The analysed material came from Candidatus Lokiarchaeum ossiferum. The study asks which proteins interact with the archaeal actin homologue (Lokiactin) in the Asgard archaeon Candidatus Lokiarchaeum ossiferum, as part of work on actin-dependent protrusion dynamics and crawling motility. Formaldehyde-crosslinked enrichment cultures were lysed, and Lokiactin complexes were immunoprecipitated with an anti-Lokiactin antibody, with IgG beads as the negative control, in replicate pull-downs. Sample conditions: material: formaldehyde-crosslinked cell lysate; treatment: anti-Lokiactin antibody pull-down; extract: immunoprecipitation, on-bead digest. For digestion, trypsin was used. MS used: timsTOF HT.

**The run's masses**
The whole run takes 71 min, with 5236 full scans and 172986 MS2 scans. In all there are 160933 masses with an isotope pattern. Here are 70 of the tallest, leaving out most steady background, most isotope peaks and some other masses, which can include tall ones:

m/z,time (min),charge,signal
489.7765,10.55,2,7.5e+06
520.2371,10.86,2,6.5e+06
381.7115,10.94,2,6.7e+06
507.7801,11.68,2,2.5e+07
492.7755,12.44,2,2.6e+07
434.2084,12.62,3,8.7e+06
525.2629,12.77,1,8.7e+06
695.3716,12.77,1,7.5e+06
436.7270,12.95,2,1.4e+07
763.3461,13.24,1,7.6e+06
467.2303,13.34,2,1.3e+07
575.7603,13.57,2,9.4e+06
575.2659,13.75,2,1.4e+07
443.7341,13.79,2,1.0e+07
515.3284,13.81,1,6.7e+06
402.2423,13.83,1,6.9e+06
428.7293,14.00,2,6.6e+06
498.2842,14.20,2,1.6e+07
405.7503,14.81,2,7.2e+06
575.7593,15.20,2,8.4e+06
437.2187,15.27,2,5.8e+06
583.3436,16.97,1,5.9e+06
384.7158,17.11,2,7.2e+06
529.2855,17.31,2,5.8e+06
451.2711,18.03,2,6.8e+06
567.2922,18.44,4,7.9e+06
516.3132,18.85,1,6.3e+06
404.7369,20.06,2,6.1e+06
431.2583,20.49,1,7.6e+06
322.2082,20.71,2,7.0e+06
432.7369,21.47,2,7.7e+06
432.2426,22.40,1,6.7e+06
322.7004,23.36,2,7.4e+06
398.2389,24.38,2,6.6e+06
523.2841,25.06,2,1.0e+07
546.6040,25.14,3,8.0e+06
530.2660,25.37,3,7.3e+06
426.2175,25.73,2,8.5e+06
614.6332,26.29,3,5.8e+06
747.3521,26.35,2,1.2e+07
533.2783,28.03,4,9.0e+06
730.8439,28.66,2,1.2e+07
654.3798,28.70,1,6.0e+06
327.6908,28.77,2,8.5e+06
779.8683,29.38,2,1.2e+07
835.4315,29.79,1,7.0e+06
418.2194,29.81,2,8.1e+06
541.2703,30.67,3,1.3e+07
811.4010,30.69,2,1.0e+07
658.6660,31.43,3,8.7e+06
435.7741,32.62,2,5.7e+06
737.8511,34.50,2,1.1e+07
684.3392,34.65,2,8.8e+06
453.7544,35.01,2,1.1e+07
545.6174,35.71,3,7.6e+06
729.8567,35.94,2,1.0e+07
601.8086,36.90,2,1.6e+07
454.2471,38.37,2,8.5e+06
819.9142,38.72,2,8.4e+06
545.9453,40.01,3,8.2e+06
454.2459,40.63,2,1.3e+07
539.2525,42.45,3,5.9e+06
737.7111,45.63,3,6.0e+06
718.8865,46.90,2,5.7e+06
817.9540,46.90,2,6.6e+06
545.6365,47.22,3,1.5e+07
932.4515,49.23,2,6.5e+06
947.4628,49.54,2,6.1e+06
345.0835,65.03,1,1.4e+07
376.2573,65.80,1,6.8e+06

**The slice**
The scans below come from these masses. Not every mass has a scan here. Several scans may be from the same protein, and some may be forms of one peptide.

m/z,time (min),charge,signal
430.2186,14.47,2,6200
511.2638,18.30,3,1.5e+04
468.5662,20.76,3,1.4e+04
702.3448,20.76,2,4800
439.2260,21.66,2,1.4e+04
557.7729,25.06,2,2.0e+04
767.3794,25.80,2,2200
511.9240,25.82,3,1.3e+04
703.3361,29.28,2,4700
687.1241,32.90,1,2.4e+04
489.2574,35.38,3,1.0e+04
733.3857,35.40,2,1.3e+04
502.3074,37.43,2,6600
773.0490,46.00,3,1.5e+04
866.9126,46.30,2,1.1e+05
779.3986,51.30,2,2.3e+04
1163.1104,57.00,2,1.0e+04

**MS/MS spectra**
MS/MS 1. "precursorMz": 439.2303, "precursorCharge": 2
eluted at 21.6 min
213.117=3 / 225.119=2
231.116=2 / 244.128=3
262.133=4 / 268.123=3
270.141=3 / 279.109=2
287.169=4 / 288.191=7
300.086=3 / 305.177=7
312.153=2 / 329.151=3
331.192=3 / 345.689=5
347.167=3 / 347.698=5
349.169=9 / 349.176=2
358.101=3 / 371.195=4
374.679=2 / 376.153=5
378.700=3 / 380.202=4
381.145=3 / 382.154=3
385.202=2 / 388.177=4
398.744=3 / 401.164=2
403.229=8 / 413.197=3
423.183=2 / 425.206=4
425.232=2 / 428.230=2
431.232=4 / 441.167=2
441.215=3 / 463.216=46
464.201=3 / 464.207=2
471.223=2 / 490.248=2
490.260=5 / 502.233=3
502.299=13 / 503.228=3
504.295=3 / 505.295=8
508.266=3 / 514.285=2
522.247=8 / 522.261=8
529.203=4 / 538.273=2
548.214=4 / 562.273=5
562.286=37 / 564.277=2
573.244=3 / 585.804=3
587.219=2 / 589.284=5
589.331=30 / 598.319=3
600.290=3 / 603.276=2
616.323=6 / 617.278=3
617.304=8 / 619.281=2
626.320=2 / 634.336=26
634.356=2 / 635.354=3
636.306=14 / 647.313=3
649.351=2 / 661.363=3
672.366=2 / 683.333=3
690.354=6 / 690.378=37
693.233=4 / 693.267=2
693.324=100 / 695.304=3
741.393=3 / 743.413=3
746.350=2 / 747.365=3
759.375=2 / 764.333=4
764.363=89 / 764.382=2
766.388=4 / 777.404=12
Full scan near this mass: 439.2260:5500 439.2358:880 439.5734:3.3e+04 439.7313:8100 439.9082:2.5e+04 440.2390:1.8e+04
Annotation: 349.169 = y3 +SDK; 463.216 = y4 +N; 562.286 = y5 +V; 693.324 = y6 +M; 347.167 = y6 2+; 764.363 = y7 +A; 244.128 = y2-H2O; 746.350 = y7-H2O; 231.116 = internal MV
Rank 1: LAMVNSDK - confident
Protein: Isocitrate dehydrogenase (NADP(+)) (NEF87_000071, A0ABY6HMJ4)

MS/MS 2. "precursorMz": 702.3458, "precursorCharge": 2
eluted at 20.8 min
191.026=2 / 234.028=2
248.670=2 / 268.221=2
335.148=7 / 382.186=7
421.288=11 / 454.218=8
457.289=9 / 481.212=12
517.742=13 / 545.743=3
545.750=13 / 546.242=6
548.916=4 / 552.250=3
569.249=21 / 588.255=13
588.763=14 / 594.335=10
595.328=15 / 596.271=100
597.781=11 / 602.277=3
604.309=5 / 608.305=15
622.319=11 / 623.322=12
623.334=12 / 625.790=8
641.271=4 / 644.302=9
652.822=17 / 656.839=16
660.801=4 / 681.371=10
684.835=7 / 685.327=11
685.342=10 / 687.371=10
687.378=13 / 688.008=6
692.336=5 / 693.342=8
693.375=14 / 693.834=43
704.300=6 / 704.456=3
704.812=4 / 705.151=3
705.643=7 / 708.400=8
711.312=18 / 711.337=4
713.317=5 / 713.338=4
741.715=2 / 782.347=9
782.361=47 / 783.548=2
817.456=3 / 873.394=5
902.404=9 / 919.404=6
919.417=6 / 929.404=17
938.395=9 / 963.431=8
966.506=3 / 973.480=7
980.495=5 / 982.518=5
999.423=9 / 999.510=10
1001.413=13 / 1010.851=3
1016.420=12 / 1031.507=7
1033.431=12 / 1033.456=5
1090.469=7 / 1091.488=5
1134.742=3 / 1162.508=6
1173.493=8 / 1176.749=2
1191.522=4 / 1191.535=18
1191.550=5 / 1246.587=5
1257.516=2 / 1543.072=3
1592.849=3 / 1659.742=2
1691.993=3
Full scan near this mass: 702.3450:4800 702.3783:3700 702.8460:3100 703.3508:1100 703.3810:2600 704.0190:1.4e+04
Annotation: 335.148 = y2 +C(cam)R; 569.249 = y4 +YA; 711.312 = y6 +AA; 782.361 = y7 +A; 919.417 = y8 +H; 1033.456 = y9 +N; 1090.469 = y10 +G; 545.743 = y10 2+; 1191.535 = y11 +T; 596.271 = y11 2+; 652.822 = y12 2+ +I; 622.319 = b6; 693.375 = b7 +A; 902.404 = y8-NH3; 1016.420 = y9-NH3; 644.302 = y12-NH3 2+; 604.309 = b6-H2O; 980.495 = b10-H2O; 594.335 = a6; 693.342 = precursor-H2O 2+; 693.834 = precursor-NH3 2+
Rank 1: VITGNHAAAYAC(cam)R - confident
Protein: Ketoisovalerate oxidoreductase subunit VorA (NEF87_002289, A0ABY6HU73)

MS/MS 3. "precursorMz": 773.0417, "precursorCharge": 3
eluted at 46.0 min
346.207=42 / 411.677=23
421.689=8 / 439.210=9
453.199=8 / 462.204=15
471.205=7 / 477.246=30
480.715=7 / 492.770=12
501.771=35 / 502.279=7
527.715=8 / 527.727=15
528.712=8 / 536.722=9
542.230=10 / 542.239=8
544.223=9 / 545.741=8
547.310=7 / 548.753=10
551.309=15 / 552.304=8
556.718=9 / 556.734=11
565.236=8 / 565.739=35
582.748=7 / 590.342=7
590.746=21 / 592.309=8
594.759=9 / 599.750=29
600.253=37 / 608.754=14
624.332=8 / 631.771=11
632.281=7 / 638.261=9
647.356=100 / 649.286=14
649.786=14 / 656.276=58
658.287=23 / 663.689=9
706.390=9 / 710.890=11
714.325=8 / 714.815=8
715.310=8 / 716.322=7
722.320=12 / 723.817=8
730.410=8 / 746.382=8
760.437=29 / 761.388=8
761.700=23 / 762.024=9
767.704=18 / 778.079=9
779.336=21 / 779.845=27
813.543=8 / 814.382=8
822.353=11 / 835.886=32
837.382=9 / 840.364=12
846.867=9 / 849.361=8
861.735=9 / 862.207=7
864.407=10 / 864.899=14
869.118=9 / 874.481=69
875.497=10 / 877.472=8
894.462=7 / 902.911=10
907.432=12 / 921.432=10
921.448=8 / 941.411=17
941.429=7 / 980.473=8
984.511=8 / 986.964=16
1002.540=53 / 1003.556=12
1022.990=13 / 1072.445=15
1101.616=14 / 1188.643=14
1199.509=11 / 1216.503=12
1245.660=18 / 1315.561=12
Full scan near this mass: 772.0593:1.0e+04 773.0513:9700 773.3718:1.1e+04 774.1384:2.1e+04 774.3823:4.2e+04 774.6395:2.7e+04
Annotation: 346.207 = y3 +AQK; 477.246 = y4 +M; 590.342 = y5 +L; 647.356 = y6 +G; 760.437 = y7 +I; 874.481 = y8 +N; 1002.540 = y9 +Q; 501.771 = y9 2+; 1101.616 = y10 +V; 551.309 = y10 2+; 1188.643 = y11 +S; 1245.660 = y12 +G; 542.239 = b5; 656.276 = b6 +N; 840.364 = b8 +PS; 941.411 = b9 +T; 471.205 = b9 2+; 1072.445 = b10 +M; 536.722 = b10 2+; 565.236 = b11 2+ +G; 1216.503 = b12 +S; 608.754 = b12 2+; 1315.561 = b13 +V; 658.287 = b13 2+; 722.320 = b14 2+ +Q; 779.336 = b15 2+ +N; 835.886 = b16 2+ +I; 864.407 = b17 2+ +G; 638.261 = b6-H2O; 822.353 = b8-H2O; 411.677 = b8-H2O 2+; 462.204 = b9-H2O 2+; 527.727 = b10-H2O 2+; 556.734 = b11-NH3 2+; 599.750 = b12-H2O 2+; 600.253 = b12-NH3 2+; 649.286 = b13-H2O 2+; 649.786 = b13-NH3 2+; 779.845 = b15 2+ isotope
Rank 1: EHGAFNPSTMGSVQNIGLMAQK - confident
Protein: Isocitrate dehydrogenase (NADP(+)) (NEF87_000071, A0ABY6HMJ4)

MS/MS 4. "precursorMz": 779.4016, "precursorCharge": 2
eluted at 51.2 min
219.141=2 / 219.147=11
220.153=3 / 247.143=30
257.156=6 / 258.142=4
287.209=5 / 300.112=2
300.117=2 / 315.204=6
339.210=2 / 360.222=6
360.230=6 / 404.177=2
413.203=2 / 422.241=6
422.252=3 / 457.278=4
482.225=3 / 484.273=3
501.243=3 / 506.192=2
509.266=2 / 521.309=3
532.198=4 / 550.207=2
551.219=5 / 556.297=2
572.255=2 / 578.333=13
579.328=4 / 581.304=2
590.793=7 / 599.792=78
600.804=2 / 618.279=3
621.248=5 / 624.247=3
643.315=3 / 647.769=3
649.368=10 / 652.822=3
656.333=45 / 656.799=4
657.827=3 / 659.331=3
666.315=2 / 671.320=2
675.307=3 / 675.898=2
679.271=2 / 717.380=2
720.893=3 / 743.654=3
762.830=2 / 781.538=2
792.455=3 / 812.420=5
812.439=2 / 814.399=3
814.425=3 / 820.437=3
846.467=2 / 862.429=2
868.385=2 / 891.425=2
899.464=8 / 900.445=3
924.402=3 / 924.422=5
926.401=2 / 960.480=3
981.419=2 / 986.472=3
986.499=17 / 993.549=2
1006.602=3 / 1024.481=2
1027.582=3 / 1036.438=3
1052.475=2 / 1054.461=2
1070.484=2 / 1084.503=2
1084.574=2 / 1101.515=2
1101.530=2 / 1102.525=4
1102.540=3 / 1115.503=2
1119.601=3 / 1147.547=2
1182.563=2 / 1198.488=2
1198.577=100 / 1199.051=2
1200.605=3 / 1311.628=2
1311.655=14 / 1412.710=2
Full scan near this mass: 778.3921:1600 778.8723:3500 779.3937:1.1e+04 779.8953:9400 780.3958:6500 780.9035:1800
Annotation: 422.241 = y3 +FQK; 521.309 = y4 +V; 578.333 = y5 +G; 649.368 = y6 +A; 812.439 = y7 +Y; 899.464 = y8 +S; 986.499 = y9 +S; 1101.515 = y10 +D; 1198.577 = y11 +P; 599.792 = y11 2+; 1311.655 = y12 +I; 656.333 = y12 2+; 247.143 = b2 +FV; 360.230 = b3 +I; 457.278 = b4 +P; 659.331 = b6 +DS; 258.142 = y2-NH3; 1084.503 = y10-NH3; 590.793 = y11-H2O 2+; 891.425 = b8-H2O; 219.147 = a2; 300.117 = internal PDS; 413.203 = internal IPDS; 621.248 = internal PDSSYA; 220.153 = a2 isotope
Rank 1: FVIPDSSYAGVFQK - confident
Protein: Isocitrate dehydrogenase (NADP(+)) (NEF87_000071, A0ABY6HMJ4)

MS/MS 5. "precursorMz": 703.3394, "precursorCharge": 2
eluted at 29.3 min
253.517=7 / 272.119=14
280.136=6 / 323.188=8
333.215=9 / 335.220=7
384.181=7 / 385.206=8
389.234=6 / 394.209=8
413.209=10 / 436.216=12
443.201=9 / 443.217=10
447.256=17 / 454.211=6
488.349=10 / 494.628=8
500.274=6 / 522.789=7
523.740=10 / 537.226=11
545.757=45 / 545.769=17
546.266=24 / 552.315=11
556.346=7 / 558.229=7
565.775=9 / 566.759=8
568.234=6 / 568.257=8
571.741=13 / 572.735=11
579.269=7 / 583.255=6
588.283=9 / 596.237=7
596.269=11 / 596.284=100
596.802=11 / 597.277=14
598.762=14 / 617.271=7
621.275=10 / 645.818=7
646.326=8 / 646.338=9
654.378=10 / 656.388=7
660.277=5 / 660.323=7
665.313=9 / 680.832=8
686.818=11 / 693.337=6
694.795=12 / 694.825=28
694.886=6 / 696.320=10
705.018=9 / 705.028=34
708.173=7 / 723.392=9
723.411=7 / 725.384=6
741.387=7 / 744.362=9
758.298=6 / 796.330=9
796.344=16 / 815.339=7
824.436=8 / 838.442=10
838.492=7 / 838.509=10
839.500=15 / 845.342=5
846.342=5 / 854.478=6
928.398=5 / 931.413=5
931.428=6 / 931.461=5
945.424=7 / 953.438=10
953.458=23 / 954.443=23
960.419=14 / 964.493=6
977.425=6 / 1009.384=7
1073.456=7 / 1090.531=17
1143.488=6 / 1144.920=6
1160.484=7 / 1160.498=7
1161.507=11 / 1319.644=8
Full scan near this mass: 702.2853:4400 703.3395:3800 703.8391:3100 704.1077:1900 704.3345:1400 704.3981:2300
Annotation: 333.215 = y3 +SVK; 447.256 = y4 +N; 723.411 = y6 +LY; 838.442 = y7 +D; 953.458 = y8 +D; 1090.531 = y9 +H; 545.757 = y9 2+; 596.284 = y10 2+ +T; 645.818 = y11 2+ +V; 568.234 = b5; 796.344 = b7 +DL; 1073.456 = b9 +YN; 537.226 = b9 2+; 1160.484 = b10 +S; 571.741 = b10-H2O 2+; 621.275 = b11-H2O 2+; 694.825 = precursor-NH3 2+
Rank 1: DVTHDDLYNSVK - confident
Protein: Ketoisovalerate oxidoreductase subunit VorA (NEF87_002289, A0ABY6HU73)

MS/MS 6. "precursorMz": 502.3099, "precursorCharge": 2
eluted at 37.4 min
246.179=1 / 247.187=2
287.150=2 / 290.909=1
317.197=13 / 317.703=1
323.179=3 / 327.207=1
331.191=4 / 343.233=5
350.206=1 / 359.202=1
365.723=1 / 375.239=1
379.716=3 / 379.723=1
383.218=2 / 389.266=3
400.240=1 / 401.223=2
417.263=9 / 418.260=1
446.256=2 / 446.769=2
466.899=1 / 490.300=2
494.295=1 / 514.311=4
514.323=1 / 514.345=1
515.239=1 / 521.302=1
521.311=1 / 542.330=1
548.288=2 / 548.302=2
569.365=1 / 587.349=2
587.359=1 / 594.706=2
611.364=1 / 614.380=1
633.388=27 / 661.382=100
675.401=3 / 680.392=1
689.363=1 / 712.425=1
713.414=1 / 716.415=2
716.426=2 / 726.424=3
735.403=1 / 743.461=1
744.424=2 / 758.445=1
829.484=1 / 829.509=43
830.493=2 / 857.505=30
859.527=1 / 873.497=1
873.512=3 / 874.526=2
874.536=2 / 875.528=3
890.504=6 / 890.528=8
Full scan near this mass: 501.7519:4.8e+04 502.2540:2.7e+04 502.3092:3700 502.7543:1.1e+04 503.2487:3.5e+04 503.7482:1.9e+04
Annotation: 246.179 = y2 +VK; 343.233 = y3 +P; 490.300 = y4 +F; 587.359 = y5 +P; 743.461 = y6 +R; 890.528 = y7 +F; 417.263 = b3 +LFR; 514.311 = b4 +P; 661.382 = b5 +F; 331.191 = b5 2+; 758.445 = b6 +P; 379.723 = b6 2+; 857.505 = b7 +V; 726.424 = y6-NH3; 873.497 = y7-NH3; 400.240 = b3-NH3; 389.266 = a3; 633.388 = a5; 829.509 = a7; 548.302 = internal FRPF
Rank 1: LFRPFPVK - confident
Protein: Ketoisovalerate oxidoreductase subunit VorA (NEF87_002289, A0ABY6HU73)

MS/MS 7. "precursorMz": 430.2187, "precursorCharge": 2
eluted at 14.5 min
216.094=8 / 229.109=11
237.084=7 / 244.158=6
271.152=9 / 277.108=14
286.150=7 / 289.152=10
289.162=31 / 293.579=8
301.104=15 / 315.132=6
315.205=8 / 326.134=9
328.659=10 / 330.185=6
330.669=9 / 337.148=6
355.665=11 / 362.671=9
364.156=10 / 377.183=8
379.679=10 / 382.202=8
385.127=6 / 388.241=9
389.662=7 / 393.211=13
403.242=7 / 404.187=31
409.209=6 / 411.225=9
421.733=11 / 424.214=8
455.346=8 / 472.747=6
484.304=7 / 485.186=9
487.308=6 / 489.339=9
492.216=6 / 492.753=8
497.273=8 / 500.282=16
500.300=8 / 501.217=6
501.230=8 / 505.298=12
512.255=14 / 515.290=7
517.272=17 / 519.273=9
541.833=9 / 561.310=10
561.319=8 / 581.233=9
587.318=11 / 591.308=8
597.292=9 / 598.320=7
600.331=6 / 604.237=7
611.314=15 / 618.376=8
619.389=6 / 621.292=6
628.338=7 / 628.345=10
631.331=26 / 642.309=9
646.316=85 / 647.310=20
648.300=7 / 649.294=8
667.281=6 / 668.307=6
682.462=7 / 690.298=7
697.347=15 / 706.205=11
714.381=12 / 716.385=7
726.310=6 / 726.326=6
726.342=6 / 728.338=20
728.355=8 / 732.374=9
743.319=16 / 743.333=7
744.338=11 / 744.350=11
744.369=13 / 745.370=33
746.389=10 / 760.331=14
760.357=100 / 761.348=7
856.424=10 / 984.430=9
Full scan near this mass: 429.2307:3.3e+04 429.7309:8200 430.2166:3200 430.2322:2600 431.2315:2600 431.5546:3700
Annotation: 289.162 = y2 +NR; 404.187 = y3 +D; 517.272 = y4 +I; 646.316 = y5 +E; 760.357 = y6 +N; 271.152 = y2-H2O; 743.333 = y6-NH3; 326.134 = b3-NH3
Rank 1: VNEIDNR - probable
Protein: Isocitrate dehydrogenase (NADP(+)) (NEF87_000071, A0ABY6HMJ4)

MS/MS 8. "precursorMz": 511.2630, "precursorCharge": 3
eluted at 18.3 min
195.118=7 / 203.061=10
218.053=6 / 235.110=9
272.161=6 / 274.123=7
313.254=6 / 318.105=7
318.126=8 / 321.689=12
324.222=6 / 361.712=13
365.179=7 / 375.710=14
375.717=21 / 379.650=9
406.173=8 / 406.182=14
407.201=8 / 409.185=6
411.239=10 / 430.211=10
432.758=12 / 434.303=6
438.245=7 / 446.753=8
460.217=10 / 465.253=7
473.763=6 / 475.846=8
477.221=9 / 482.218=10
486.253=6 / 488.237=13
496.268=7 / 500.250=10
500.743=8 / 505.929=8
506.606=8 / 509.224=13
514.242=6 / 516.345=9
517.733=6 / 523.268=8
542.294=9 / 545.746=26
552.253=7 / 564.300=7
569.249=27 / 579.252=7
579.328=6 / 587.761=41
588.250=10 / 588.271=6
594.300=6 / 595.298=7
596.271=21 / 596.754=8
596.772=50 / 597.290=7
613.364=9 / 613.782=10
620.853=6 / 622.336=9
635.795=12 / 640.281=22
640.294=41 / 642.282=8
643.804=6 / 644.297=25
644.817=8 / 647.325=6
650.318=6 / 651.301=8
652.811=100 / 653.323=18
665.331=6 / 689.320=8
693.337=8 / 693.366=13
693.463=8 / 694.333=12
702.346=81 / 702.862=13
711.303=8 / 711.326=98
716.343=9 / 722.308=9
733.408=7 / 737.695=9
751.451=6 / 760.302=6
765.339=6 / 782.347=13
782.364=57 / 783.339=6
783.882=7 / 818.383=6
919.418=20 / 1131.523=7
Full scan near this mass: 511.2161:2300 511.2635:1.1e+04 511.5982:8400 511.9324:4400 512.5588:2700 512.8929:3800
Relative to scan 2, this peptide measures about 128.09 Da heavier. The peaks in common include that scan's y4, y6, y7, y8, y10 2+, y11 2+ and y12 2+.
Annotation: 406.182 = y3 +AC(cam)R; 569.249 = y4 +Y; 640.281 = y5 +A; 711.326 = y6 +A; 782.364 = y7 +A; 919.418 = y8 +H; 460.217 = y8 2+; 545.746 = y10 2+ +GN; 596.271 = y11 2+ +T; 652.811 = y12 2+ +I; 702.346 = y13 2+ +V; 613.364 = b6; 375.717 = b7 2+ +H; 411.239 = b8 2+ +A; 446.753 = b9 2+ +A; 318.126 = y2-NH3; 765.339 = y7-NH3; 587.761 = y11-NH3 2+; 643.804 = y12-H2O 2+; 644.297 = y12-NH3 2+; 693.337 = y13-H2O 2+; 733.408 = b7-NH3; 438.245 = b9-NH3 2+; 473.763 = b10-NH3 2+; 313.254 = a3; 235.110 = internal AY; 272.161 = internal ITG
Rank 1: KVITGNHAAAYAC(cam)R - confident
Protein: Ketoisovalerate oxidoreductase subunit VorA (NEF87_002289, A0ABY6HU73)

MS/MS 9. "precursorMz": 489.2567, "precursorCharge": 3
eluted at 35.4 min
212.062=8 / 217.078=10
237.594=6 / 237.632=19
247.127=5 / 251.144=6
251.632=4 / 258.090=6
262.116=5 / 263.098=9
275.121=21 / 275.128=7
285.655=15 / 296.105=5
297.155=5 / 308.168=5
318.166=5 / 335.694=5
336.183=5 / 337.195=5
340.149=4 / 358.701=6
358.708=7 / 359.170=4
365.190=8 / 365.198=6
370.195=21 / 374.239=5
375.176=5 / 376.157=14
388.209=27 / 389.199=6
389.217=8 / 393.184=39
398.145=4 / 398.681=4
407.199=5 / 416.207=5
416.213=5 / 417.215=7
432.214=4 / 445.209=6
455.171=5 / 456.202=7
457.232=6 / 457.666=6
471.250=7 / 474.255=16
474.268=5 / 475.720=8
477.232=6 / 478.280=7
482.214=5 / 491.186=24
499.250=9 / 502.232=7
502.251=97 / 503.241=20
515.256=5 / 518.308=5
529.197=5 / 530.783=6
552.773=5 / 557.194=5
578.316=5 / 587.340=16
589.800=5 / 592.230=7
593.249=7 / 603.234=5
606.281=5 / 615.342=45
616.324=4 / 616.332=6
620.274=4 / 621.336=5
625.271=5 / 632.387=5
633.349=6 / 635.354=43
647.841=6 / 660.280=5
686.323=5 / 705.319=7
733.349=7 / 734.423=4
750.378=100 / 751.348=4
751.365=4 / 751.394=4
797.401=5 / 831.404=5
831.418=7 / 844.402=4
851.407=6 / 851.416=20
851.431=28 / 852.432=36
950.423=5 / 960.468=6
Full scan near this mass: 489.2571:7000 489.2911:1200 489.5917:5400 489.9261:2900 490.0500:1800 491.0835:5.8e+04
Annotation: 374.239 = y3 +NIK; 635.354 = y5 +FN; 750.378 = y6 +D; 851.431 = y7 +T; 275.128 = b2 +HH; 388.209 = b3 +I; 502.251 = b4 +N; 251.632 = b4 2+; 615.342 = b5 +L; 308.168 = b5 2+; 358.701 = b6 2+ +T; 831.404 = b7 +D; 416.207 = b7 2+; 471.250 = y4-NH3; 733.349 = y6-NH3; 417.215 = y7-H2O 2+; 474.255 = y8-NH3 2+; 530.783 = y9-H2O 2+; 370.195 = b3-H2O; 407.199 = b7-H2O 2+; 960.468 = b8-H2O; 247.127 = a2; 587.340 = a5; 477.232 = internal LTDF; 478.280 = internal HINL; 491.186 = internal DFNN
Rank 1: HHINLTDFNNIK - confident
Protein: Ketoisovalerate oxidoreductase subunit VorA (NEF87_002289, A0ABY6HU73)

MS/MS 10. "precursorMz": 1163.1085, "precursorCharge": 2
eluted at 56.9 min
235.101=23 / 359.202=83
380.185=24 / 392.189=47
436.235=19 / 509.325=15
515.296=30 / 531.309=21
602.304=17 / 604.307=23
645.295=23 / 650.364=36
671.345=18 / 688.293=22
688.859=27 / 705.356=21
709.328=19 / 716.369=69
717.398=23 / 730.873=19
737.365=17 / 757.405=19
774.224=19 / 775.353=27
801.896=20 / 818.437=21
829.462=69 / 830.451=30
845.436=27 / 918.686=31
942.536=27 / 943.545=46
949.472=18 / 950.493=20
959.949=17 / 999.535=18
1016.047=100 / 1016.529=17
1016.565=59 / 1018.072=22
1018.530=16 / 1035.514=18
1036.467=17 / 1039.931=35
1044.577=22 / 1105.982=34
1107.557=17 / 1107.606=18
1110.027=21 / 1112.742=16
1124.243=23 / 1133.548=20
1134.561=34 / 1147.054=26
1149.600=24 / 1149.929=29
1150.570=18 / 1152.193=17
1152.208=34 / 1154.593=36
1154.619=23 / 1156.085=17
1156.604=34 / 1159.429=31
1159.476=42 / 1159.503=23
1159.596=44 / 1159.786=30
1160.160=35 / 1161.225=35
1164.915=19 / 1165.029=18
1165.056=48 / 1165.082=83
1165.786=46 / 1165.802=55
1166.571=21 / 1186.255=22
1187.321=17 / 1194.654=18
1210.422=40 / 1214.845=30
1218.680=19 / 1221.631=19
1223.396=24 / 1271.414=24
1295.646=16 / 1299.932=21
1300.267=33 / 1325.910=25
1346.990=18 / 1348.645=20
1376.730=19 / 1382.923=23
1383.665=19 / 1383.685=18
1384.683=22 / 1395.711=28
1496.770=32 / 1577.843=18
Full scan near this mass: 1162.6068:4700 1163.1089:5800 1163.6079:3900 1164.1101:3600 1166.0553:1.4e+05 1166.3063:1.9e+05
Annotation: no assignments
Rank 1: unidentified

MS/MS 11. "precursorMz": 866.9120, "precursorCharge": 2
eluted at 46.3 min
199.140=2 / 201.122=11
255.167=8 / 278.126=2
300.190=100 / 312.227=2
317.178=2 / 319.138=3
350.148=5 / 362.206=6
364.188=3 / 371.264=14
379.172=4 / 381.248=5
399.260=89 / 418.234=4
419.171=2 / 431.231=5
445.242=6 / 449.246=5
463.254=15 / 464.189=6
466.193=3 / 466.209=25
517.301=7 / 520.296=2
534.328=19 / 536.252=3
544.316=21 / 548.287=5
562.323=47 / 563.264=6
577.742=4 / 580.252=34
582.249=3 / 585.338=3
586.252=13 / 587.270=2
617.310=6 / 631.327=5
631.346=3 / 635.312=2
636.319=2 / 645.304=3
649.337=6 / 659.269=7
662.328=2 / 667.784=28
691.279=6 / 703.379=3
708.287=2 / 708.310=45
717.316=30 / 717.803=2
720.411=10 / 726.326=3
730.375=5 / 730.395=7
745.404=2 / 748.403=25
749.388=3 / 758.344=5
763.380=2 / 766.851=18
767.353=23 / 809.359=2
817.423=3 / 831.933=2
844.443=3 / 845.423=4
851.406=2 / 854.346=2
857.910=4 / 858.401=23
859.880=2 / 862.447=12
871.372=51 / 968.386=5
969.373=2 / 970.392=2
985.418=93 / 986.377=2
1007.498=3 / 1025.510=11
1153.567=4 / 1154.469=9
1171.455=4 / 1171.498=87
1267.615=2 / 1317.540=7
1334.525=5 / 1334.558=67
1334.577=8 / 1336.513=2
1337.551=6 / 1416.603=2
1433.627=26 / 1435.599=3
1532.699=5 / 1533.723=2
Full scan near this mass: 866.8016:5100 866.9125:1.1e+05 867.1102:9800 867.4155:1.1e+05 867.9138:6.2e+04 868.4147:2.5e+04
Annotation: no assignments
Rank 1: unknown

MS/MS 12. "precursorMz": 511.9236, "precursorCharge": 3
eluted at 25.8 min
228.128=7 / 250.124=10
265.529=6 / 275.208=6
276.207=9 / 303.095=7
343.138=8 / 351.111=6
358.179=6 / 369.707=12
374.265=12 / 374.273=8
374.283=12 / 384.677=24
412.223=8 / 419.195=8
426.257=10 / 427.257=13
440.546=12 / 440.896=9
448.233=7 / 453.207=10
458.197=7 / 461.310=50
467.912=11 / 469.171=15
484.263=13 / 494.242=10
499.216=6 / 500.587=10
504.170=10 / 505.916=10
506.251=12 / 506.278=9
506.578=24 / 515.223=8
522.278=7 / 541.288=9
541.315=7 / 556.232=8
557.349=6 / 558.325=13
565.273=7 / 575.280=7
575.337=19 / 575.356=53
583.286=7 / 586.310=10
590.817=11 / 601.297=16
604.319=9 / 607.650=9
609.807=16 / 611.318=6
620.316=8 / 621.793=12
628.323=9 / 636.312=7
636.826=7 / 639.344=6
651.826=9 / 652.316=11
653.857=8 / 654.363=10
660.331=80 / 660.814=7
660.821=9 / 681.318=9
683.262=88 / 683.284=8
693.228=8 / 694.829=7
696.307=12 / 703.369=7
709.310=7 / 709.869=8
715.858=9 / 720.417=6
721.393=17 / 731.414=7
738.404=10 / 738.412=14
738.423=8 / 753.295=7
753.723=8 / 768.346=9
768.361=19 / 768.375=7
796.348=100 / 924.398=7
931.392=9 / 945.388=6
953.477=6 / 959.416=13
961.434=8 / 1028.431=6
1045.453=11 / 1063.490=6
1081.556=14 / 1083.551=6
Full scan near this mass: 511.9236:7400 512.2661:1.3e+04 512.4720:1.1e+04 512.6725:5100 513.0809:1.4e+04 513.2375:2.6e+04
Relative to scan 5, the neutral mass is about 128.08 Da heavier. Recurring here: scan 5's b7. Shifted by that mass, divided by the ion's charge: scan 5's y3 to 461.310 (y4 here), y8 to 1081.556 (y9 here), y9 2+ to 609.807 (y10 2+ here), y10 2+ to 660.331 (y11 2+ here), y11 2+ to 709.869 (y12 2+ here).
Annotation: 275.208 = y2 +KK; 374.273 = y3 +V; 461.310 = y4 +S; 575.356 = y5 +N; 738.412 = y6 +Y; 369.707 = y6 2+; 426.257 = y7 2+ +L; 1081.556 = y9 +DD; 541.288 = y9 2+; 609.807 = y10 2+ +H; 660.331 = y11 2+ +T; 709.869 = y12 2+ +V; 453.207 = b4; 683.262 = b6 +DD; 796.348 = b7 +L; 959.416 = b8 +Y; 557.349 = y5-H2O; 558.325 = y5-NH3; 720.417 = y6-H2O; 721.393 = y6-NH3; 601.297 = y10-NH3 2+; 651.826 = y11-NH3 2+; 505.916 = precursor-H2O 3+; 506.251 = precursor-NH3 3+; 469.171 = internal THDD
Rank 1: DVTHDDLYNSVKK - confident
Protein: Ketoisovalerate oxidoreductase subunit VorA (NEF87_002289, A0ABY6HU73)

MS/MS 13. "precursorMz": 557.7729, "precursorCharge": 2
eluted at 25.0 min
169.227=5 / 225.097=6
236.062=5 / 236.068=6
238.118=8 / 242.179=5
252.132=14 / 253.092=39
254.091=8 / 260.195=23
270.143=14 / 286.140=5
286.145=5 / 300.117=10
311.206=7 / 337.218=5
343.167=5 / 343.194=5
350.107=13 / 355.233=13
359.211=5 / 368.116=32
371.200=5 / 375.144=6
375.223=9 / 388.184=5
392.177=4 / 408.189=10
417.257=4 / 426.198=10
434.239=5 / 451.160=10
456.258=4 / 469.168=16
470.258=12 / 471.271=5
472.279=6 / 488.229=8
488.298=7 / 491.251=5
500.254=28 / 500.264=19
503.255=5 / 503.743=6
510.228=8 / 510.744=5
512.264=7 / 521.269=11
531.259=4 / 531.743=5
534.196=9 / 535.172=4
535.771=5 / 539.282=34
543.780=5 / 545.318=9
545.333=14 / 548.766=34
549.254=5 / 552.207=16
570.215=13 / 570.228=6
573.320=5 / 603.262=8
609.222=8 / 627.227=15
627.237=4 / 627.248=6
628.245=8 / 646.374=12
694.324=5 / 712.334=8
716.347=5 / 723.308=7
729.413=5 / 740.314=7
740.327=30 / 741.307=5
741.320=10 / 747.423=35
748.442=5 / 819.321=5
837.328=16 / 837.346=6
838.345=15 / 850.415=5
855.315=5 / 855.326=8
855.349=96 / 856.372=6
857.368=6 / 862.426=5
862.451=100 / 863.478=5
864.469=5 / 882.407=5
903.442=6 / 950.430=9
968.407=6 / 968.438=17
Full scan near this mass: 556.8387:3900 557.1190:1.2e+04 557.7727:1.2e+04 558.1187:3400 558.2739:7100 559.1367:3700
Annotation: 260.195 = y2 +IK; 375.223 = y3 +D; 545.333 = y5 +GL; 646.374 = y6 +T; 747.423 = y7 +T; 862.451 = y8 +D; 500.264 = y9 2+ +H; 253.092 = b2 +DH; 368.116 = b3 +D; 469.168 = b4 +T; 570.215 = b5 +T; 627.237 = b6 +G; 740.327 = b7 +L; 855.349 = b8 +D; 968.438 = b9 +I; 729.413 = y7-H2O; 491.251 = y9-H2O 2+; 350.107 = b3-H2O; 451.160 = b4-H2O; 552.207 = b5-H2O; 609.222 = b6-H2O; 837.346 = b8-H2O; 950.430 = b9-H2O; 225.097 = a2; 548.766 = precursor-H2O 2+; 549.254 = precursor-NH3 2+; 286.140 = internal GLD
Rank 1: DHDTTGLDIK - confident
Protein: Isocitrate dehydrogenase (NADP(+)) (NEF87_000071, A0ABY6HMJ4)

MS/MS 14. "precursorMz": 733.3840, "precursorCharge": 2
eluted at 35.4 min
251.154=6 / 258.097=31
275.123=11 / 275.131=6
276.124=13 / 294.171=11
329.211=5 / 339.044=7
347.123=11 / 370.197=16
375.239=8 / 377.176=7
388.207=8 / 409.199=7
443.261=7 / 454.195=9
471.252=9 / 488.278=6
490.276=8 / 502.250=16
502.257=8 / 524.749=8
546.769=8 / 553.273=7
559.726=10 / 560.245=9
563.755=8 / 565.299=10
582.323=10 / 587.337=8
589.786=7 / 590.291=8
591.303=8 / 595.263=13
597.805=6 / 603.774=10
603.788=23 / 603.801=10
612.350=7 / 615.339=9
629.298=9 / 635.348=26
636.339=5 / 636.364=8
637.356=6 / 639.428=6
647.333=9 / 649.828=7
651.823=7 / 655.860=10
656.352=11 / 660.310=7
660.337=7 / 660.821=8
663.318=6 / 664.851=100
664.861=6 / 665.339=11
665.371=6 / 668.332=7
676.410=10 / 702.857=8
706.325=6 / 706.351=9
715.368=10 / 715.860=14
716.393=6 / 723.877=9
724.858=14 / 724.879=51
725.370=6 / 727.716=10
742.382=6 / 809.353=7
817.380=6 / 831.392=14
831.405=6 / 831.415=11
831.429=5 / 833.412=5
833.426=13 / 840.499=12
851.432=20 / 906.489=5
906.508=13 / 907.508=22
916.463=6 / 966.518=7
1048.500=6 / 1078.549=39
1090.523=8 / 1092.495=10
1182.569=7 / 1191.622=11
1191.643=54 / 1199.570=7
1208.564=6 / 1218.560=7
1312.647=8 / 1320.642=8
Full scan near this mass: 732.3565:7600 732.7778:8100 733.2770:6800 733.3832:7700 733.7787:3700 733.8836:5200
Same neutral mass as scan 9, at another charge and at about the same time. Recurring here: that scan's b2, b3, b4, b5, b7, y5 and y7.
Annotation: 488.278 = y4; 635.348 = y5 +F; 851.432 = y7 +TD; 1078.549 = y9 +NL; 1191.643 = y10 +I; 664.851 = y11 2+ +H; 275.123 = b2 +HH; 388.207 = b3 +I; 502.250 = b4 +N; 615.339 = b5 +L; 716.393 = b6 +T; 831.415 = b7 +D; 546.769 = b9 2+ +FN; 603.788 = b10 2+ +N; 660.337 = b11 2+ +I; 471.252 = y4-NH3; 833.412 = y7-H2O; 370.197 = b3-H2O; 595.263 = b10-NH3 2+; 651.823 = b11-NH3 2+; 724.858 = precursor-NH3 2+
Rank 1: HHINLTDFNNIK - confident
Protein: Ketoisovalerate oxidoreductase subunit VorA (NEF87_002289, A0ABY6HU73)

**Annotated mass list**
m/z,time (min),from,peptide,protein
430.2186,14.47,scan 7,VNEIDNR,Isocitrate dehydrogenase (NADP(+)) (A0ABY6HMJ4)
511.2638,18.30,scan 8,KVITGNHAAAYAC(cam)R,Ketoisovalerate oxidoreductase subunit VorA (A0ABY6HU73)
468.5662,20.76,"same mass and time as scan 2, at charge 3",VITGNHAAAYAC(cam)R,Ketoisovalerate oxidoreductase subunit VorA (A0ABY6HU73)
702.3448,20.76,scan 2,VITGNHAAAYAC(cam)R,Ketoisovalerate oxidoreductase subunit VorA (A0ABY6HU73)
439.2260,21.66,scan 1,LAMVNSDK,Isocitrate dehydrogenase (NADP(+)) (A0ABY6HMJ4)
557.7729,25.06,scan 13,DHDTTGLDIK,Isocitrate dehydrogenase (NADP(+)) (A0ABY6HMJ4)
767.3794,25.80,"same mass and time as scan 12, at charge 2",DVTHDDLYNSVKK,Ketoisovalerate oxidoreductase subunit VorA (A0ABY6HU73)
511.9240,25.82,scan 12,DVTHDDLYNSVKK,Ketoisovalerate oxidoreductase subunit VorA (A0ABY6HU73)
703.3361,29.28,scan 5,DVTHDDLYNSVK,Ketoisovalerate oxidoreductase subunit VorA (A0ABY6HU73)
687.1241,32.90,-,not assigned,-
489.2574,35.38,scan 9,HHINLTDFNNIK,Ketoisovalerate oxidoreductase subunit VorA (A0ABY6HU73)
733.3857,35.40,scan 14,HHINLTDFNNIK,Ketoisovalerate oxidoreductase subunit VorA (A0ABY6HU73)
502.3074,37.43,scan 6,LFRPFPVK,Ketoisovalerate oxidoreductase subunit VorA (A0ABY6HU73)
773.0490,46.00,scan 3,EHGAFNPSTMGSVQNIGLMAQK,Isocitrate dehydrogenase (NADP(+)) (A0ABY6HMJ4)
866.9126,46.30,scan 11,not assigned,-
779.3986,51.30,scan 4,FVIPDSSYAGVFQK,Isocitrate dehydrogenase (NADP(+)) (A0ABY6HMJ4)
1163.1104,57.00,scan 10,not assigned,-

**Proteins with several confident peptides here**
- Scans 1, 3, 4, 7 and 13: 5 peptides of Isocitrate dehydrogenase (NADP(+)) (NEF87_000071, A0ABY6HMJ4). These scans cover residues 333-340, 379-392, 399-420, 512-521 and 655-661 of its 744 residues.
- Scans 2, 5, 6, 8, 9, 12 and 14: 6 peptides of Ketoisovalerate oxidoreductase subunit VorA (NEF87_002289, A0ABY6HU73). These scans cover residues 5-18, 197-208, 310-317 and 372-384 of its 417 residues.